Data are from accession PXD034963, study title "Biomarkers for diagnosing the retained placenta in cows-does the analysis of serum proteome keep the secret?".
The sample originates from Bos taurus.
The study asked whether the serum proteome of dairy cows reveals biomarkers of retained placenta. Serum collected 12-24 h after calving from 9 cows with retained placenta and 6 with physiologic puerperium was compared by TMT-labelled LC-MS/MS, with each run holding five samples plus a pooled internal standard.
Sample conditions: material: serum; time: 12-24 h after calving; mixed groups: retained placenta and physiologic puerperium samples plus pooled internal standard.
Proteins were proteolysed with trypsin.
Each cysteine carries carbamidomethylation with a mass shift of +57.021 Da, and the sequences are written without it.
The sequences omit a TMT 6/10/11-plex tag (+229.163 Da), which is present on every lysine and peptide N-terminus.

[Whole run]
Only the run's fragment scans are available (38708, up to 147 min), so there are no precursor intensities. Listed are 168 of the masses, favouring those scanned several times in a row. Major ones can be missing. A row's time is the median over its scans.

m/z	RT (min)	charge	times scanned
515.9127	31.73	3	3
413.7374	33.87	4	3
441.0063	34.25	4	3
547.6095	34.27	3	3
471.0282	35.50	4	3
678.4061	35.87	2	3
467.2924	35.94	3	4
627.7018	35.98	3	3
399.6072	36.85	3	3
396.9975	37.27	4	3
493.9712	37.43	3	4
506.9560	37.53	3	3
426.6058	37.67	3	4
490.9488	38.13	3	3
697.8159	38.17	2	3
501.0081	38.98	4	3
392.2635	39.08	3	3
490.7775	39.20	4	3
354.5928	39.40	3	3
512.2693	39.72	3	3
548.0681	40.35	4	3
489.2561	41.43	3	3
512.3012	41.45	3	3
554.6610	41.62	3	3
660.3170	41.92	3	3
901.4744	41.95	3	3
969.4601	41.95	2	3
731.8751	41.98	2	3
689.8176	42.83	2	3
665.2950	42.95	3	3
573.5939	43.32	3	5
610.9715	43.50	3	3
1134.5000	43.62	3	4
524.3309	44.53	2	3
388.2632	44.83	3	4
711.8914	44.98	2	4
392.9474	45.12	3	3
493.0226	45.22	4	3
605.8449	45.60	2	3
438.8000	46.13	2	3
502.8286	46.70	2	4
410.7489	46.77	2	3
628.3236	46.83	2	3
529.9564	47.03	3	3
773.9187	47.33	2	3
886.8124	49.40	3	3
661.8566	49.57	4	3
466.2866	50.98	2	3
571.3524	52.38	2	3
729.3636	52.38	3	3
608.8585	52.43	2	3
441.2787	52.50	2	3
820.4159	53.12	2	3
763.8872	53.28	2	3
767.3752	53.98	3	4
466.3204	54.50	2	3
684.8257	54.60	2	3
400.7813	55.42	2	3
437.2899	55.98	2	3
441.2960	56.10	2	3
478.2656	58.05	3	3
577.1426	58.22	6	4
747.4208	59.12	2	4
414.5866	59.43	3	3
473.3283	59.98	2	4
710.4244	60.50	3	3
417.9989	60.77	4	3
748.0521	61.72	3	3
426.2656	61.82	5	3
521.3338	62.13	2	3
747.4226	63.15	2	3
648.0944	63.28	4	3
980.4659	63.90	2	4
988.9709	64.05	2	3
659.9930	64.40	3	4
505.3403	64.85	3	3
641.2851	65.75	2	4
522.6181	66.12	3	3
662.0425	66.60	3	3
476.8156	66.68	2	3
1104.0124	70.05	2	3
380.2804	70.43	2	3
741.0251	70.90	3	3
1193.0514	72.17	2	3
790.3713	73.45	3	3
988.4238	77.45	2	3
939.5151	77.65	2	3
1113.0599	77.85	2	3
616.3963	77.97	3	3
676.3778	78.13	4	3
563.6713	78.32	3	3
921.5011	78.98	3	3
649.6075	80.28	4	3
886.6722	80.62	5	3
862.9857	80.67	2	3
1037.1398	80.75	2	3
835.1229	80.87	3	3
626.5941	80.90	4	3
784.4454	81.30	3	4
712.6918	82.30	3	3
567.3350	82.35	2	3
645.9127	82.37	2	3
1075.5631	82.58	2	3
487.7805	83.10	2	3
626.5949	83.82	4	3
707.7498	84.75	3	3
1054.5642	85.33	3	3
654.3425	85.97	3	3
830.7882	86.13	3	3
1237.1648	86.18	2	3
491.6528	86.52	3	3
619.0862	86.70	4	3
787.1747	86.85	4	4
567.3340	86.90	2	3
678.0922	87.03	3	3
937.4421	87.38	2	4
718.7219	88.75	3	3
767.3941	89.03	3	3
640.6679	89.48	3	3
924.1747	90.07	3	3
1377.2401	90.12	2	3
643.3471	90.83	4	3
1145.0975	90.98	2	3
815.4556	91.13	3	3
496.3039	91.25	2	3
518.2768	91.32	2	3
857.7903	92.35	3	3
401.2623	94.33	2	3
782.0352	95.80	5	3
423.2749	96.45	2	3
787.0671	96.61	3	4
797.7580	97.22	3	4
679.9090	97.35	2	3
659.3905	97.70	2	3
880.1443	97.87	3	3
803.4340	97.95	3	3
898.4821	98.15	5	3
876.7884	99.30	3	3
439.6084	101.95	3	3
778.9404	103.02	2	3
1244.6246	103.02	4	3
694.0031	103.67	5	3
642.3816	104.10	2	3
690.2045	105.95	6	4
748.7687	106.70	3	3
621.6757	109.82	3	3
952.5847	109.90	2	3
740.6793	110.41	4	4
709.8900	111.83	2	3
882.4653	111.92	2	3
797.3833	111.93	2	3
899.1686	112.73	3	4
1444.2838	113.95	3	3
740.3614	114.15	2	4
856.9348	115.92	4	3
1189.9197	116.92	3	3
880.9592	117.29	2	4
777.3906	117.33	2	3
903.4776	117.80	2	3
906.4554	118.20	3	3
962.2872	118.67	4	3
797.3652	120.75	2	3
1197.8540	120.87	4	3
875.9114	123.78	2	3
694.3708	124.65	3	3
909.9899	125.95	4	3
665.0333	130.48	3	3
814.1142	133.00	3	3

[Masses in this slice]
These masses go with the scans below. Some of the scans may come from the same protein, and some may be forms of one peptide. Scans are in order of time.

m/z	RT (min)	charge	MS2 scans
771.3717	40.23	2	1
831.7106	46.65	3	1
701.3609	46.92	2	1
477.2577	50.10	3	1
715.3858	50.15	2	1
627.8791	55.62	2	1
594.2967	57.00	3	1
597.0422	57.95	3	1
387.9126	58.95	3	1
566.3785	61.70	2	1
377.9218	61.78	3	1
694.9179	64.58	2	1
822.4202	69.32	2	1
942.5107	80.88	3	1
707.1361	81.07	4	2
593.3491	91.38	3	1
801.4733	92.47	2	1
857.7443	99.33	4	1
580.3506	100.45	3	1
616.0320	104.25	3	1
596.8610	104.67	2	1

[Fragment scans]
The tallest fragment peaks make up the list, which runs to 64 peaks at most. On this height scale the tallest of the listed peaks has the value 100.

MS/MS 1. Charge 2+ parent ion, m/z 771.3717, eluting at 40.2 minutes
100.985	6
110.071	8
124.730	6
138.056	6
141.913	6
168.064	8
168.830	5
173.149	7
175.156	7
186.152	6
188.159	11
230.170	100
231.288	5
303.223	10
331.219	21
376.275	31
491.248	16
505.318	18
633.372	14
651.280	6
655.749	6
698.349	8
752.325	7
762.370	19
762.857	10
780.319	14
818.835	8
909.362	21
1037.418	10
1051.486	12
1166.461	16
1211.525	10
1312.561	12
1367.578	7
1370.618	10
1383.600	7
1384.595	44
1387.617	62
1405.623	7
Top candidate: TCCEEQEK
P(correct): 0.99
Runners-up: none found
Protein: Afamin (AFM, G3MYZ3)
Assignments:
376.275,y1
505.318,y2
633.372,y3
1051.486,y6
1211.525,y7
331.219,b1
491.248,b2
651.280,b3
780.319,b4
909.362,b5
1037.418,b6
1166.461,b7
303.223,a1
752.325,a4
762.370,p-H2O^2
762.857,p-NH3^2
230.170,whole tag

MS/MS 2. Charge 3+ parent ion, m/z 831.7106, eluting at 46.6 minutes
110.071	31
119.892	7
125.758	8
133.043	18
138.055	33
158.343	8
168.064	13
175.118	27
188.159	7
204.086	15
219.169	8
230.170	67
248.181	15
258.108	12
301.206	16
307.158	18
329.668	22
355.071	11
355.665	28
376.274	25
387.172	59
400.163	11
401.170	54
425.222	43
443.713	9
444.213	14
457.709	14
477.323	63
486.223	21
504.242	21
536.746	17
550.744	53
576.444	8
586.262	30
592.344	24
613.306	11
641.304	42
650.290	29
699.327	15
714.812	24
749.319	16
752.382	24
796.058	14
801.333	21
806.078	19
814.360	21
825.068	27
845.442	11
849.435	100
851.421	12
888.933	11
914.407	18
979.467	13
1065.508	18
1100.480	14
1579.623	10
Top candidate: CGGHCIGEAQESEPCDTK
P(correct): 0.99
Runners-up: none found
Protein: Complement factor properdin (CFP, Q17QC8)
Assignments:
376.274,y1
477.323,y2
592.344,y3
752.382,y4
849.435,y5
425.222,y5^2
1065.508,y7
504.242,b3
641.304,b4
801.333,b5
401.170,b5^2
914.407,b6
457.709,b6^2
486.223,b7^2
1100.480,b8
550.744,b8^2
586.262,b9^2
650.290,b10^2
714.812,b11^2
749.319,b12-H2O^2
613.306,a4
258.108,internal QE
110.071,imm. H
133.043,imm. C(cam)
230.170,whole tag

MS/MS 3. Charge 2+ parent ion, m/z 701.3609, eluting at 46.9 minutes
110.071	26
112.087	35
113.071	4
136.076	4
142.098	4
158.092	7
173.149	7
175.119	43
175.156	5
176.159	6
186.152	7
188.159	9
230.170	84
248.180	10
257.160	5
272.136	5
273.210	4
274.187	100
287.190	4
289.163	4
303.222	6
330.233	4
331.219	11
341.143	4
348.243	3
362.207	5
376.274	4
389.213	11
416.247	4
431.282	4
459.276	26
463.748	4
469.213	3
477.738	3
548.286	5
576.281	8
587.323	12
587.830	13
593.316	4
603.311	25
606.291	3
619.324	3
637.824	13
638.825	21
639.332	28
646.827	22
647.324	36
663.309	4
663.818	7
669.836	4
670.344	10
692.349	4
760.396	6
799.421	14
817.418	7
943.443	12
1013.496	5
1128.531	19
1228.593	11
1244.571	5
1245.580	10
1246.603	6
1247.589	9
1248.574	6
Top candidate: TQPQDVDDVR
P(correct): 0.99
Runners-up: none found
Protein: Afamin (AFM, G3MYZ3)
Assignments:
175.119,y1
274.187,y2
389.213,y3
603.311,y5
943.443,y8
331.219,b1
459.276,b2
799.421,b5
1013.496,b7
1128.531,b8
158.092,y1-NH3
257.160,y2-NH3
303.222,a1
431.282,a2
692.349,p-H2O^2
341.143,internal PQD
112.087,imm. R-NH3
230.170,whole tag

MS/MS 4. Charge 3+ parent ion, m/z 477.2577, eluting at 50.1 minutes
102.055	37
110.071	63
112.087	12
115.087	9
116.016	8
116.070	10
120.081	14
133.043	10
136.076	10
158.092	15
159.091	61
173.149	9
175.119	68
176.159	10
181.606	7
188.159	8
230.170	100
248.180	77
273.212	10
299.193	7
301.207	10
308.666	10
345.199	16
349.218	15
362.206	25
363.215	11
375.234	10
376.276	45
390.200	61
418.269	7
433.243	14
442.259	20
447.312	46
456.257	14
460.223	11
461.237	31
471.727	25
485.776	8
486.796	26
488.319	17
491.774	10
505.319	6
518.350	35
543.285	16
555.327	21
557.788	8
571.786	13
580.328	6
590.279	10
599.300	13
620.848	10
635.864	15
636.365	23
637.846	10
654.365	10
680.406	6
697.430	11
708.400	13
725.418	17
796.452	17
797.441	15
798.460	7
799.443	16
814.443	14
Top candidate: DDRPNDLSLR
P(correct): 0.99
Runners-up: none found
Protein: Afamin (AFM, G3MYZ3)
Assignments:
175.119,y1
375.234,y3
488.319,y4
814.443,y7
485.776,y8^2
543.285,y9^2
345.199,b1
460.223,b2
308.666,b3^2
471.727,b6^2
571.786,b8^2
158.092,y1-NH3
599.300,b3-NH3
112.087,imm. R-NH3
230.170,whole tag

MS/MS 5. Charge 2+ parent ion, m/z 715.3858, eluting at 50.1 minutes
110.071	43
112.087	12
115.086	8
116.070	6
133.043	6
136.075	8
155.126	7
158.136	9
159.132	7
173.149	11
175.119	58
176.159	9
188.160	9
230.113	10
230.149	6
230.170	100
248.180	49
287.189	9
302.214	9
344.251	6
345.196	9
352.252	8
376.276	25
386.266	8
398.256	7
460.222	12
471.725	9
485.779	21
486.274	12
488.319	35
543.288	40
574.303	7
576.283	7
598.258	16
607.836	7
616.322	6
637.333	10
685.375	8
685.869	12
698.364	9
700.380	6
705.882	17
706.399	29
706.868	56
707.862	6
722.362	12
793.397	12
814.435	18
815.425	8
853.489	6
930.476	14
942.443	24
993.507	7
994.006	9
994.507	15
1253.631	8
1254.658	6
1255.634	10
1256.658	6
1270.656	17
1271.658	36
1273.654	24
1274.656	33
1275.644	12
Same neutral mass as scan 4, in a different charge state and at about the same time. Recurring here: that scan's b1, b2, b6^2, y1, y4, y7, y8^2 and y9^2.
Top candidate: DDRPNDLSLR
P(correct): 0.90
Runners-up: none found
Protein: Afamin (AFM, G3MYZ3)
Assignments:
175.119,y1
488.319,y4
814.435,y7
485.779,y8^2
543.288,y9^2
345.196,b1
460.222,b2
616.322,b3
942.443,b6
471.725,b6^2
1255.634,b9
706.868,p-NH3^2
112.087,imm. R-NH3
230.170,whole tag

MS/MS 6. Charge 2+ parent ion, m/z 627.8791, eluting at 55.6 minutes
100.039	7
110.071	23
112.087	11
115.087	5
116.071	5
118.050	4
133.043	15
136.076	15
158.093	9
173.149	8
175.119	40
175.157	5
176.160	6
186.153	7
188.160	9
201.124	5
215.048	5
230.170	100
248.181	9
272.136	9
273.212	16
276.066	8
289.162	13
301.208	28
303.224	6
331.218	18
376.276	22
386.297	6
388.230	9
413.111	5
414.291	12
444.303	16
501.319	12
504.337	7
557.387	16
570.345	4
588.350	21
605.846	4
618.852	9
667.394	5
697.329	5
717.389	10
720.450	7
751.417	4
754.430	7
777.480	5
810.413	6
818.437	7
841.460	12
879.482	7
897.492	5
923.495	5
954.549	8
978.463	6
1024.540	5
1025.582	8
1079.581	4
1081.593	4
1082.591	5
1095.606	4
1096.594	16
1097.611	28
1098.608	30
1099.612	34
Top candidate: ALSSYQK
P(correct): 0.99
Runners-up: none found
Protein: Afamin (AFM, G3MYZ3)
Assignments:
376.276,y1
504.337,y2
667.394,y3
754.430,y4
841.460,y5
954.549,y6
301.208,b1
414.291,b2
501.319,b3
588.350,b4
751.417,b5
879.482,b6
570.345,b4-H2O
273.212,a1
386.297,a2
136.076,imm. Y
230.170,whole tag

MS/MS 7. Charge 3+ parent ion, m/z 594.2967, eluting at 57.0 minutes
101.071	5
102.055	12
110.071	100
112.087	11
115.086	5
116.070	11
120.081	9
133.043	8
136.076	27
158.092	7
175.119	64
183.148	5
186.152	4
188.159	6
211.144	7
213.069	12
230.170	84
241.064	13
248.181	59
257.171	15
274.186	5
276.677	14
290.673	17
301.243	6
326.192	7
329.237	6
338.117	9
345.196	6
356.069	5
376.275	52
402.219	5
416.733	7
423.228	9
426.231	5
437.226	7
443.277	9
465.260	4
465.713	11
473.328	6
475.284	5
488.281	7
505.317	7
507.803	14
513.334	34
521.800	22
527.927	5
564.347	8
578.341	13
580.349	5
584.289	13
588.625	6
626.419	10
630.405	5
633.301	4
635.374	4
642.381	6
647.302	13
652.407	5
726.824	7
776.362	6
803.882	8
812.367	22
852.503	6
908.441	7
Top candidate: VGGHAAEYGAEALER, carrying a sodium ion in place of a proton (+21.982 Da) at an undetermined site
P(correct): 0.90
Runners-up: none found
Protein: Hemoglobin subunit alpha (HBA, P01966) (or a close relative)
Assignments:
175.119,y1
488.281,y4
465.713,y8^2
726.824,y14^2
329.237,b1
443.277,b3
290.673,b4^2
326.192,b5^2
426.231,b7^2
647.302,b11^2
803.882,b14^2
158.092,y1-NH3
301.243,a1
588.625,p-NH3^3
102.055,imm. E
110.071,imm. H
112.087,imm. R-NH3
136.076,imm. Y
230.170,whole tag

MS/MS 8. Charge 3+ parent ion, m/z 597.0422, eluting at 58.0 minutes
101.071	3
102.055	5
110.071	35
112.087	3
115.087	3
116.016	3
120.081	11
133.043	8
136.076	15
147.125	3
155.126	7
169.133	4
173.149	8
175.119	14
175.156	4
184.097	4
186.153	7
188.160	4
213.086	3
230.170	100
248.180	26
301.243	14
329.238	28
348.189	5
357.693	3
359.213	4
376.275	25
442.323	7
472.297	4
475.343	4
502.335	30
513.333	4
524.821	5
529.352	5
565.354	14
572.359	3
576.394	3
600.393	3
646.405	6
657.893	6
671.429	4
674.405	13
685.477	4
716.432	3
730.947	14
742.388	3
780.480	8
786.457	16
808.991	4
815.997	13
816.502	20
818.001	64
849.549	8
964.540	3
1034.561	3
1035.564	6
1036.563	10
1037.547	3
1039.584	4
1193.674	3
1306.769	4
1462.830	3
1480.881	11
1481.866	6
Top candidate: VLSAADKGNVK
P(correct): 0.99
Runners-up: none found
Protein: Hemoglobin subunit alpha (HBA, P01966) (or a close relative)
Assignments:
376.275,y1
475.343,y2
646.405,y4
502.335,y5^2
674.405,y9^2
730.947,y10^2
329.238,b1
442.323,b2
529.352,b3
600.393,b4
671.429,b5
786.457,b6
572.359,b7^2
657.893,b9^2
301.243,a1
230.170,whole tag

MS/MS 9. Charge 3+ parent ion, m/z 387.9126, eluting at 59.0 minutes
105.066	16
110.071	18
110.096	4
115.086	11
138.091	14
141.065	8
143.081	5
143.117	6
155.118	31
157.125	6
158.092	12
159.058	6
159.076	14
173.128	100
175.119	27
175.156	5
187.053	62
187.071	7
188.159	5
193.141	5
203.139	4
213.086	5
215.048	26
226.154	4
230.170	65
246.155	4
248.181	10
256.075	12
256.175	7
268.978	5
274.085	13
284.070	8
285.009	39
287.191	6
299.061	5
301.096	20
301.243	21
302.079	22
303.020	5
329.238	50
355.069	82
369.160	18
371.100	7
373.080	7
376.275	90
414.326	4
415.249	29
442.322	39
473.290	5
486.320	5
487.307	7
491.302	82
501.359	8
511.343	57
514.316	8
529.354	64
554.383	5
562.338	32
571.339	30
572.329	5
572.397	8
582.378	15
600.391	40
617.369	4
Relative to scan 8, the neutral mass is about 627.39 Da lighter. The peaks in common include that scan's b1, b2, b3, b4 and y1.
Top candidate: VLSAADK
P(correct): 0.99
Runners-up: none found
Protein: Hemoglobin subunit alpha (HBA, P01966) (or a close relative)
Assignments:
376.275,y1
491.302,y2
246.155,y2^2
562.338,y3
329.238,b1
442.322,b2
529.354,b3
600.391,b4
473.290,y2-H2O
511.343,b3-H2O
582.378,b4-H2O
301.243,a1
414.326,a2
501.359,a3
572.397,a4
230.170,whole tag

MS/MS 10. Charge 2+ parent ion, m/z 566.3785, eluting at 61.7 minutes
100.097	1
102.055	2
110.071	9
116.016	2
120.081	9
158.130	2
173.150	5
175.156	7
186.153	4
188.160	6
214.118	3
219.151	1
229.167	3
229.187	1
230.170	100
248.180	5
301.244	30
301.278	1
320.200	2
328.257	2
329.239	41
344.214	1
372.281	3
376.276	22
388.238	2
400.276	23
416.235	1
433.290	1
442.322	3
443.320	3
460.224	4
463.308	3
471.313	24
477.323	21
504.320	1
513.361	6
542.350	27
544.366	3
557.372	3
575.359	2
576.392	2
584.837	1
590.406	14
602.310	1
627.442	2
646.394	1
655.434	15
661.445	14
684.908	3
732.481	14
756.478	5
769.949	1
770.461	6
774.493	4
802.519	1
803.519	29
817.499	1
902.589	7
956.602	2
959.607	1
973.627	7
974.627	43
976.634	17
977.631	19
Top candidate: VAAALTK
P(correct): 0.99
Runners-up: none found
Protein: Hemoglobin subunit alpha (HBA, P01966) (or a close relative)
Assignments:
376.276,y1
477.323,y2
590.406,y3
661.445,y4
732.481,y5
803.519,y6
329.239,b1
400.276,b2
471.313,b3
542.350,b4
655.434,b5
756.478,b6
301.244,a1
372.281,a2
443.320,a3
627.442,a5
557.372,p-H2O^2
214.118,internal AAA
230.170,whole tag

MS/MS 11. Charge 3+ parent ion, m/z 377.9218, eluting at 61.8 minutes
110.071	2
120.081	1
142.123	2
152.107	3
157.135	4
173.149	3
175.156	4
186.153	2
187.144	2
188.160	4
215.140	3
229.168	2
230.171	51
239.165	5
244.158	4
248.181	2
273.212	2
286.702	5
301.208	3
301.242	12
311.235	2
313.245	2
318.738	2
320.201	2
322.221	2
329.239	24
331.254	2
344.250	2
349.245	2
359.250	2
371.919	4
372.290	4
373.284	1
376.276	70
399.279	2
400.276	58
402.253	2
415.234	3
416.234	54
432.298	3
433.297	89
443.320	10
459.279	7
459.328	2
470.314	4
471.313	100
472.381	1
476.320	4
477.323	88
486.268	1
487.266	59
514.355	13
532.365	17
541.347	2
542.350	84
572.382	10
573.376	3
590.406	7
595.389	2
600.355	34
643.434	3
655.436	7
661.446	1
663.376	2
The same neutral mass as scan 10, at another charge and at about the same time. Recurring here: scan 10's b2, b3, b4, b5, y1, y2, y3 and y4.
Top candidate: VAAALTK
P(correct): 0.99
Runners-up: none found
Protein: Hemoglobin subunit alpha (HBA, P01966) (or a close relative)
Assignments:
376.276,y1
477.323,y2
239.165,y2^2
590.406,y3
661.446,y4
329.239,b1
400.276,b2
471.313,b3
542.350,b4
655.436,b5
359.250,y1-NH3
573.376,y3-NH3
286.702,y3-H2O^2
643.434,y4-H2O
322.221,y4-H2O^2
301.242,a1
443.320,a3
514.355,a4
371.919,p-H2O^3
187.144,internal LT-CO
215.140,internal LT
230.171,whole tag

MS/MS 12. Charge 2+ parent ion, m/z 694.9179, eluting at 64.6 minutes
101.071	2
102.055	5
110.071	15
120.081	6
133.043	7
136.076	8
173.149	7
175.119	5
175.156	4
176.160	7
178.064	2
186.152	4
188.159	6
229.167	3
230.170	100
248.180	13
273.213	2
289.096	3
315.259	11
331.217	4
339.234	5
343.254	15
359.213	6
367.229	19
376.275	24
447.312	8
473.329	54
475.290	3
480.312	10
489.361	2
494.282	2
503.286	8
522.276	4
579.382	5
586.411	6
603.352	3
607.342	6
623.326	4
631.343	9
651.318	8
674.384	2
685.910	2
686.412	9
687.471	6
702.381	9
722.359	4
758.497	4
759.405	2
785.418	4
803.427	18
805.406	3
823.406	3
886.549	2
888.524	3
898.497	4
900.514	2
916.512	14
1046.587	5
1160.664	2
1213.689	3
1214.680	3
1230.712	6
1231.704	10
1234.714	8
Top candidate: LCQATLPK
P(correct): 0.99
Runners-up: none found
Protein: Complement factor properdin (CFP, Q17QC8)
Assignments:
376.275,y1
473.329,y2
586.411,y3
758.497,y5
886.549,y6
1046.587,y7
343.254,b1
503.286,b2
631.343,b3
702.381,b4
803.427,b5
916.512,b6
785.418,b5-H2O
898.497,b6-H2O
315.259,a1
475.290,a2
603.352,a3
674.384,a4
685.910,p-H2O^2
686.412,p-NH3^2
101.071,imm. Q
133.043,imm. C(cam)
230.170,whole tag

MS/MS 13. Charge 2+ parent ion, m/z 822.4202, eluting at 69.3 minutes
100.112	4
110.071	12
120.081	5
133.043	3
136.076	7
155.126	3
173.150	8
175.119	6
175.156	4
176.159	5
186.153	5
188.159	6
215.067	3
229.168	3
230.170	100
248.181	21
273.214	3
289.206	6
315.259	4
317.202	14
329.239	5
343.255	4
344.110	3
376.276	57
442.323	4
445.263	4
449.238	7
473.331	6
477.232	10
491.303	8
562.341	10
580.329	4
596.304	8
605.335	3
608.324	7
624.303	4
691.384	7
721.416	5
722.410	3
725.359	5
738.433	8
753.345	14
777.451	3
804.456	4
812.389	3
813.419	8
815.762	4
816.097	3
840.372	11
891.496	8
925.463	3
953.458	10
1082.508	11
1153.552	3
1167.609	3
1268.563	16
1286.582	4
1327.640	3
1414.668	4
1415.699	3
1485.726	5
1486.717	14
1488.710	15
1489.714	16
Top candidate: SCFESLEADK
P(correct): 0.99
Runners-up: none found
Protein: Afamin (AFM, G3MYZ3)
Assignments:
376.276,y1
491.303,y2
562.341,y3
691.384,y4
804.456,y5
891.496,y6
1167.609,y8
1327.640,y9
317.202,b1
477.232,b2
624.303,b3
753.345,b4
840.372,b5
953.458,b6
1082.508,b7
1153.552,b8
1268.563,b9
289.206,a1
449.238,a2
596.304,a3
925.463,a6
813.419,p-H2O^2
120.081,imm. F
133.043,imm. C(cam)
230.170,whole tag

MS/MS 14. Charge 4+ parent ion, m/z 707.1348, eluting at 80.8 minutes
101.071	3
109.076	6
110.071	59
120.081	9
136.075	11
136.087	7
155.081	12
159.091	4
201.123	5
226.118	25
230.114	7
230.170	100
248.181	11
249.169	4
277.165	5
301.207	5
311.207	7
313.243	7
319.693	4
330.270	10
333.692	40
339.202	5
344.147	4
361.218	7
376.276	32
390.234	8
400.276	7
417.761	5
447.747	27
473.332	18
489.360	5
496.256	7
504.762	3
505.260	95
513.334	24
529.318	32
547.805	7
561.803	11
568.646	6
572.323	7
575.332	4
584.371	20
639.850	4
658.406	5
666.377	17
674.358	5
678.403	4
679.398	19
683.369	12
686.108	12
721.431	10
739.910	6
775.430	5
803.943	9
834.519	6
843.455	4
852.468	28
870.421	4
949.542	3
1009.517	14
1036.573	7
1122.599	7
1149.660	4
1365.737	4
Top candidate: AVEHLDDLPGALSELSDLHAHK
P(correct): 0.99
Runners-up: none found
Protein: Hemoglobin subunit alpha (HBA, P01966) (or a close relative)
Assignments:
376.276,y1
513.334,y2
584.371,y3
721.431,y4
361.218,y4^2
834.519,y5
417.761,y5^2
949.542,y6
1036.573,y7
1149.660,y8
575.332,y8^2
639.850,y9^2
1365.737,y10
683.369,y10^2
739.910,y11^2
775.430,y12^2
803.943,y13^2
852.468,y14^2
568.646,y14^3
301.207,b1
400.276,b2
529.318,b3
666.377,b4
333.692,b4^2
390.234,b5^2
447.747,b6^2
1009.517,b7
505.260,b7^2
1122.599,b8
561.803,b8^2
674.358,b11^2
843.455,y14-H2O^2
496.256,b7-H2O^2
155.081,internal PG
201.123,internal LS
226.118,internal PGA
339.202,internal LPGA
344.147,internal LDD
110.071,imm. H
230.170,whole tag

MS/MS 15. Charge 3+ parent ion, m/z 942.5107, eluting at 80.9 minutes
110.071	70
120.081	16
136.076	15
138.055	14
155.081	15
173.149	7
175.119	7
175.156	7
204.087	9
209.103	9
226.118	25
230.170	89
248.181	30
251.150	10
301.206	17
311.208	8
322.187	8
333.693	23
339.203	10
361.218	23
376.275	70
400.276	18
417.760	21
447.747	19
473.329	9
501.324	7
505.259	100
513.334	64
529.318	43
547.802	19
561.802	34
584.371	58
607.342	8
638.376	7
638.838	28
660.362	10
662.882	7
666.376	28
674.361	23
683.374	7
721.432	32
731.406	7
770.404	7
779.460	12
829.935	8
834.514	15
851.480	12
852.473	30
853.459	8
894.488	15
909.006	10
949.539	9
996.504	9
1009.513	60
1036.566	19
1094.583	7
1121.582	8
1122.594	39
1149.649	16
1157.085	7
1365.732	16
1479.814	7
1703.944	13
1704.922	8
Same neutral mass as scan 14, in a different charge state and at about the same time. The peaks in common include that scan's y5, y5^2, y6, y7, y8, y10, y10^2 and y14^2.
Top candidate: AVEHLDDLPGALSELSDLHAHK
P(correct): 0.99
Runners-up: none found
Protein: Hemoglobin subunit alpha (HBA, P01966) (or a close relative)
Assignments:
376.275,y1
513.334,y2
584.371,y3
721.432,y4
361.218,y4^2
834.514,y5
417.760,y5^2
949.539,y6
1036.566,y7
1149.649,y8
1365.732,y10
683.374,y10^2
852.473,y14^2
909.006,y15^2
301.206,b1
400.276,b2
529.318,b3
666.376,b4
333.693,b4^2
779.460,b5
894.488,b6
447.747,b6^2
1009.513,b7
505.259,b7^2
1122.594,b8
561.802,b8^2
638.838,b10^2
674.361,b11^2
996.504,b17^2
1121.582,b19^2
1157.085,b20^2
829.935,b14-H2O^2
501.324,a3
155.081,internal PG
209.103,internal HA
226.118,internal PGA
251.150,internal HL
322.187,internal LHA
339.203,internal LPGA
110.071,imm. H
230.170,whole tag

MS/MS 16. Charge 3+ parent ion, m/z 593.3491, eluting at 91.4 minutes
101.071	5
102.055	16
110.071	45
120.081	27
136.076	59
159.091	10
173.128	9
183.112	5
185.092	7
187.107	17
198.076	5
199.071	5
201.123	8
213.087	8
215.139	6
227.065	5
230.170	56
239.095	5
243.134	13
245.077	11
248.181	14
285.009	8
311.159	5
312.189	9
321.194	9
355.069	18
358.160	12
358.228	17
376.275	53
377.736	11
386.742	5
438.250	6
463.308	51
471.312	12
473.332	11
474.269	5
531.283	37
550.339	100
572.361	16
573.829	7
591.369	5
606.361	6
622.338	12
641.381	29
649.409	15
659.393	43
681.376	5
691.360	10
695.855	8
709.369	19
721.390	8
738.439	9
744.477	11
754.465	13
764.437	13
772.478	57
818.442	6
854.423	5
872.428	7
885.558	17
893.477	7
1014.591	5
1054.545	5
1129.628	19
Top candidate: QLTSLLEDVSSK
P(correct): 0.99
Runners-up: none found
Protein: Afamin (AFM, G3MYZ3)
Assignments:
376.275,y1
463.308,y2
550.339,y3
649.409,y4
764.437,y5
893.477,y6
358.228,b1
471.312,b2
572.361,b3
659.393,b4
772.478,b5
885.558,b6
1129.628,b8
641.381,b4-H2O
754.465,b5-H2O
744.477,a5
173.128,internal SL-CO
183.112,internal SL-H2O
187.107,internal VS
201.123,internal SL
215.139,internal LT
227.065,internal ED-H2O
243.134,internal LE
245.077,internal ED
358.160,internal LED
101.071,imm. Q
102.055,imm. E
230.170,whole tag

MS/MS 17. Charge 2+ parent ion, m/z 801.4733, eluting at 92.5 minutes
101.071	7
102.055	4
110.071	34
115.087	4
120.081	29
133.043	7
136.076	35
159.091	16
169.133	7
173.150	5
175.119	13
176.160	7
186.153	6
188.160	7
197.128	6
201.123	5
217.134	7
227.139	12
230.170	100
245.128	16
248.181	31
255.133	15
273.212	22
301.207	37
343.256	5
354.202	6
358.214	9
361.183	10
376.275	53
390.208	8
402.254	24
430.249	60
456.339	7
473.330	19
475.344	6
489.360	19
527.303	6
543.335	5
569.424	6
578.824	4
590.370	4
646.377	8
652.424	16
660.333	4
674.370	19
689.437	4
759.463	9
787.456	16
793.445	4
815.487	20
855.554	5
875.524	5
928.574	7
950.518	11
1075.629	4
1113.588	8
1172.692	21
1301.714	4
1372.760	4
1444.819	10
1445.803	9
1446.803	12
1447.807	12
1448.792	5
Top candidate: AEPFIYYLK
P(correct): 0.99
Runners-up: none found
Protein: Afamin (AFM, G3MYZ3)
Assignments:
376.275,y1
489.360,y2
652.424,y3
815.487,y4
928.574,y5
1075.629,y6
1172.692,y7
301.207,b1
430.249,b2
527.303,b3
674.370,b4
787.456,b5
950.518,b6
1113.588,b7
273.212,a1
402.254,a2
646.377,a4
759.463,a5
217.134,internal PF-CO
245.128,internal PF
358.214,internal PFI
102.055,imm. E
120.081,imm. F
136.076,imm. Y
230.170,whole tag

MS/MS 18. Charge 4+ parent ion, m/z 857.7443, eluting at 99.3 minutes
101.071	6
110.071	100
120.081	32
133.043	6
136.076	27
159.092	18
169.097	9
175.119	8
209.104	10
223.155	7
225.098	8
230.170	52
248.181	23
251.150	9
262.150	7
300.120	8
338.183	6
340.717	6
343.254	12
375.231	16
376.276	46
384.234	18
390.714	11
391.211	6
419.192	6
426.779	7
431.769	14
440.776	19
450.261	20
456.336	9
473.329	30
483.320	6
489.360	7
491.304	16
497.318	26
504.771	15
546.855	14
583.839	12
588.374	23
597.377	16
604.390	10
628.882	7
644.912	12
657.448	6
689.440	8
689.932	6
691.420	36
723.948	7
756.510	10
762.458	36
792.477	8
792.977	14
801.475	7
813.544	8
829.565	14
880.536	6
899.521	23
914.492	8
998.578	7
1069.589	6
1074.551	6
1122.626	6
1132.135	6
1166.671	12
Top candidate: LLSHSLLVTLASHLPSDFTPAVHASLDK
P(correct): 0.90
Runners-up: none found
Protein: Hemoglobin subunit alpha (HBA, P01966) (or a close relative)
Assignments:
376.276,y1
491.304,y2
604.390,y3
691.420,y4
762.458,y5
899.521,y6
450.261,y6^2
998.578,y7
1166.671,y9
583.839,y9^2
343.254,b1
456.336,b2
340.717,b4^2
384.234,b5^2
880.536,b6
440.776,b6^2
497.318,b7^2
546.855,b8^2
597.377,b9^2
689.440,b11^2
801.475,b13^2
375.231,b5-H2O^2
431.769,b6-H2O^2
588.374,b9-H2O^2
644.912,b10-H2O^2
723.948,b12-H2O^2
792.477,b13-H2O^2
1122.626,b19-H2O^2
169.097,internal PA
209.104,internal HA
223.155,internal HL-CO
225.098,internal SH
251.150,internal HL
300.120,internal PSD
338.183,internal LSH
110.071,imm. H
120.081,imm. F
230.170,whole tag
792.977,b13-H2O^2 13C

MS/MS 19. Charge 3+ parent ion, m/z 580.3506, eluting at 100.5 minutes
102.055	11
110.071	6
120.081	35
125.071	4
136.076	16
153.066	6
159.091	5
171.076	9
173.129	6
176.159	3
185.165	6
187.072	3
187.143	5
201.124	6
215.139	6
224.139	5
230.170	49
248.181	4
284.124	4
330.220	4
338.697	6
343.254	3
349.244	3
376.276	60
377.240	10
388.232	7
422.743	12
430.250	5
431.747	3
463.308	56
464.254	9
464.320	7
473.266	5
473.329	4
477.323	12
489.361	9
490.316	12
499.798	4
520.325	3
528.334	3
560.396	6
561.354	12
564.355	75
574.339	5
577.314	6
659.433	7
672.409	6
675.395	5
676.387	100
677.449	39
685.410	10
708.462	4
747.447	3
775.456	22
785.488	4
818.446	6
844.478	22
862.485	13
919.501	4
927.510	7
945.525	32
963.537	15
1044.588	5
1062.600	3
Top candidate: FLAN[Deamidated]VSTVLTSK
P(correct): 0.99
Runners-up: none found
Protein: Hemoglobin subunit alpha (HBA, P01966) (or a close relative)
Assignments:
376.276,y1
463.308,y2
564.355,y3
677.449,y4
377.240,b1
490.316,b2
561.354,b3
676.387,b4
775.456,b5
862.485,b6
963.537,b7
1062.600,b8
659.433,y4-H2O
330.220,y4-H2O^2
844.478,b6-H2O
945.525,b7-H2O
1044.588,b8-H2O
349.244,a1
574.339,p-H2O^3
173.129,internal TV-CO
187.072,internal AN[Deamidated]
187.143,internal LT-CO
201.124,internal TV
215.139,internal LT
120.081,imm. F
230.170,whole tag

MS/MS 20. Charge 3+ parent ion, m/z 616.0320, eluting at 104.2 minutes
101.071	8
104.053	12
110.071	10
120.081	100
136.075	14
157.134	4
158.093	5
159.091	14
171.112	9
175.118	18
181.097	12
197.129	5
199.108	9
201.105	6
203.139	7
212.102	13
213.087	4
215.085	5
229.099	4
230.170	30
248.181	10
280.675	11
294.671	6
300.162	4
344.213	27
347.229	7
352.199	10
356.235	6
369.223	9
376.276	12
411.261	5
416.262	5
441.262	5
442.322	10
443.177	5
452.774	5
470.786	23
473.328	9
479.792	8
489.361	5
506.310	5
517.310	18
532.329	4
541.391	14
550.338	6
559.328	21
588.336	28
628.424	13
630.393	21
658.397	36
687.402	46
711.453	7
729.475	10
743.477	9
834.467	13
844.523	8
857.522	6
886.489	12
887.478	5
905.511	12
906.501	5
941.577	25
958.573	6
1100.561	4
Top candidate: NPFVFAPTLLTVAAR
P(correct): 0.99
Runners-up: none found
Protein: Afamin (AFM, G3MYZ3)
Assignments:
175.118,y1
416.262,y4
517.310,y5
630.393,y6
743.477,y7
844.523,y8
941.577,y9
344.213,b1
441.262,b2
588.336,b3
687.402,b4
834.467,b5
905.511,b6
158.093,y1-NH3
300.162,y3-NH3
171.112,internal VA
181.097,internal PT-H2O
199.108,internal PT
120.081,imm. F
230.170,whole tag

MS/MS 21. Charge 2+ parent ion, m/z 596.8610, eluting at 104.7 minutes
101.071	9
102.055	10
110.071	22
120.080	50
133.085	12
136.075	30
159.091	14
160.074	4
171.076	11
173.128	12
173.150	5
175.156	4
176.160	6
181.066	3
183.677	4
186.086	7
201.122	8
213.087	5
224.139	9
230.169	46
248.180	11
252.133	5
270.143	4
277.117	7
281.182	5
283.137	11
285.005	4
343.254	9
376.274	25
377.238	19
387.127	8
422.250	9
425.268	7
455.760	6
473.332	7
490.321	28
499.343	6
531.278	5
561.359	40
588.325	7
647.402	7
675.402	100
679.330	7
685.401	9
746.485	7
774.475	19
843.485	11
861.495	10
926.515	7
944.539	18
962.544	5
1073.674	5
Against scan 19, the neutral mass is about 546.32 Da lighter. The peaks in common include that scan's b1, b2 and b3.
Top candidate: FLANVSTVL
P(correct): 0.99
Runners-up: none found
Protein: Hemoglobin subunit alpha (HBA, P01966) (or a close relative)
Assignments:
377.238,b1
490.321,b2
561.359,b3
675.402,b4
774.475,b5
861.495,b6
962.544,b7
843.485,b6-H2O
944.539,b7-H2O
647.402,a4
173.128,internal TV-CO
186.086,internal AN
201.122,internal TV
120.080,imm. F
230.169,whole tag

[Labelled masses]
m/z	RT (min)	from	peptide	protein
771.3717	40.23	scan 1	TCCEEQEK	AFM
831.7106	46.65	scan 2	CGGHCIGEAQESEPCDTK	CFP
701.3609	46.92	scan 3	TQPQDVDDVR	AFM
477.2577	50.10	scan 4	DDRPNDLSLR	AFM
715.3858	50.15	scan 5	DDRPNDLSLR	AFM
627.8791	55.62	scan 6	ALSSYQK	AFM
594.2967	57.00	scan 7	VGGHAAEYGAEALER with a sodium ion in place of a proton (+21.982 Da); the site is not settled	HBA (or a close relative)
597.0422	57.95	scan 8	VLSAADKGNVK	HBA (or a close relative)
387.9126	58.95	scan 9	VLSAADK	HBA (or a close relative)
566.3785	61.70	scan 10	VAAALTK	HBA (or a close relative)
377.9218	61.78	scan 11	VAAALTK	HBA (or a close relative)
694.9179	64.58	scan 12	LCQATLPK	CFP
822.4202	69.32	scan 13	SCFESLEADK	AFM
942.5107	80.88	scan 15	AVEHLDDLPGALSELSDLHAHK	HBA (or a close relative)
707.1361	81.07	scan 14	AVEHLDDLPGALSELSDLHAHK	HBA (or a close relative)
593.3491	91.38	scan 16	QLTSLLEDVSSK	AFM
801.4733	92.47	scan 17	AEPFIYYLK	AFM
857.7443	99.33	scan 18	LLSHSLLVTLASHLPSDFTPAVHASLDK	HBA (or a close relative)
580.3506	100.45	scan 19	FLAN[Deamidated]VSTVLTSK	HBA (or a close relative)
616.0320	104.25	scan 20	NPFVFAPTLLTVAAR	AFM
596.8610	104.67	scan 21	FLANVSTVL	HBA (or a close relative)

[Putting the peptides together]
- Scans 1, 3, 4, 5, 6, 13, 16, 17 and 20: 8 peptides of Afamin (AFM, G3MYZ3). These scans cover residues 24-33, 170-184, 191-198, 206-221, 254-265, 320-329 and 508-517 of its 604 residues.
- Scans 2 and 12: 2 peptides of Complement factor properdin (CFP, Q17QC8). These scans cover residues 170-187 and 406-413 of its 464 residues.
- Scans 7, 8, 9, 10, 11, 14, 15, 18, 19 and 21: 8 peptides of Hemoglobin subunit alpha (HBA, P01966). These scans cover residues 2-12, 18-32, 63-91 and 101-140 of its 142 residues.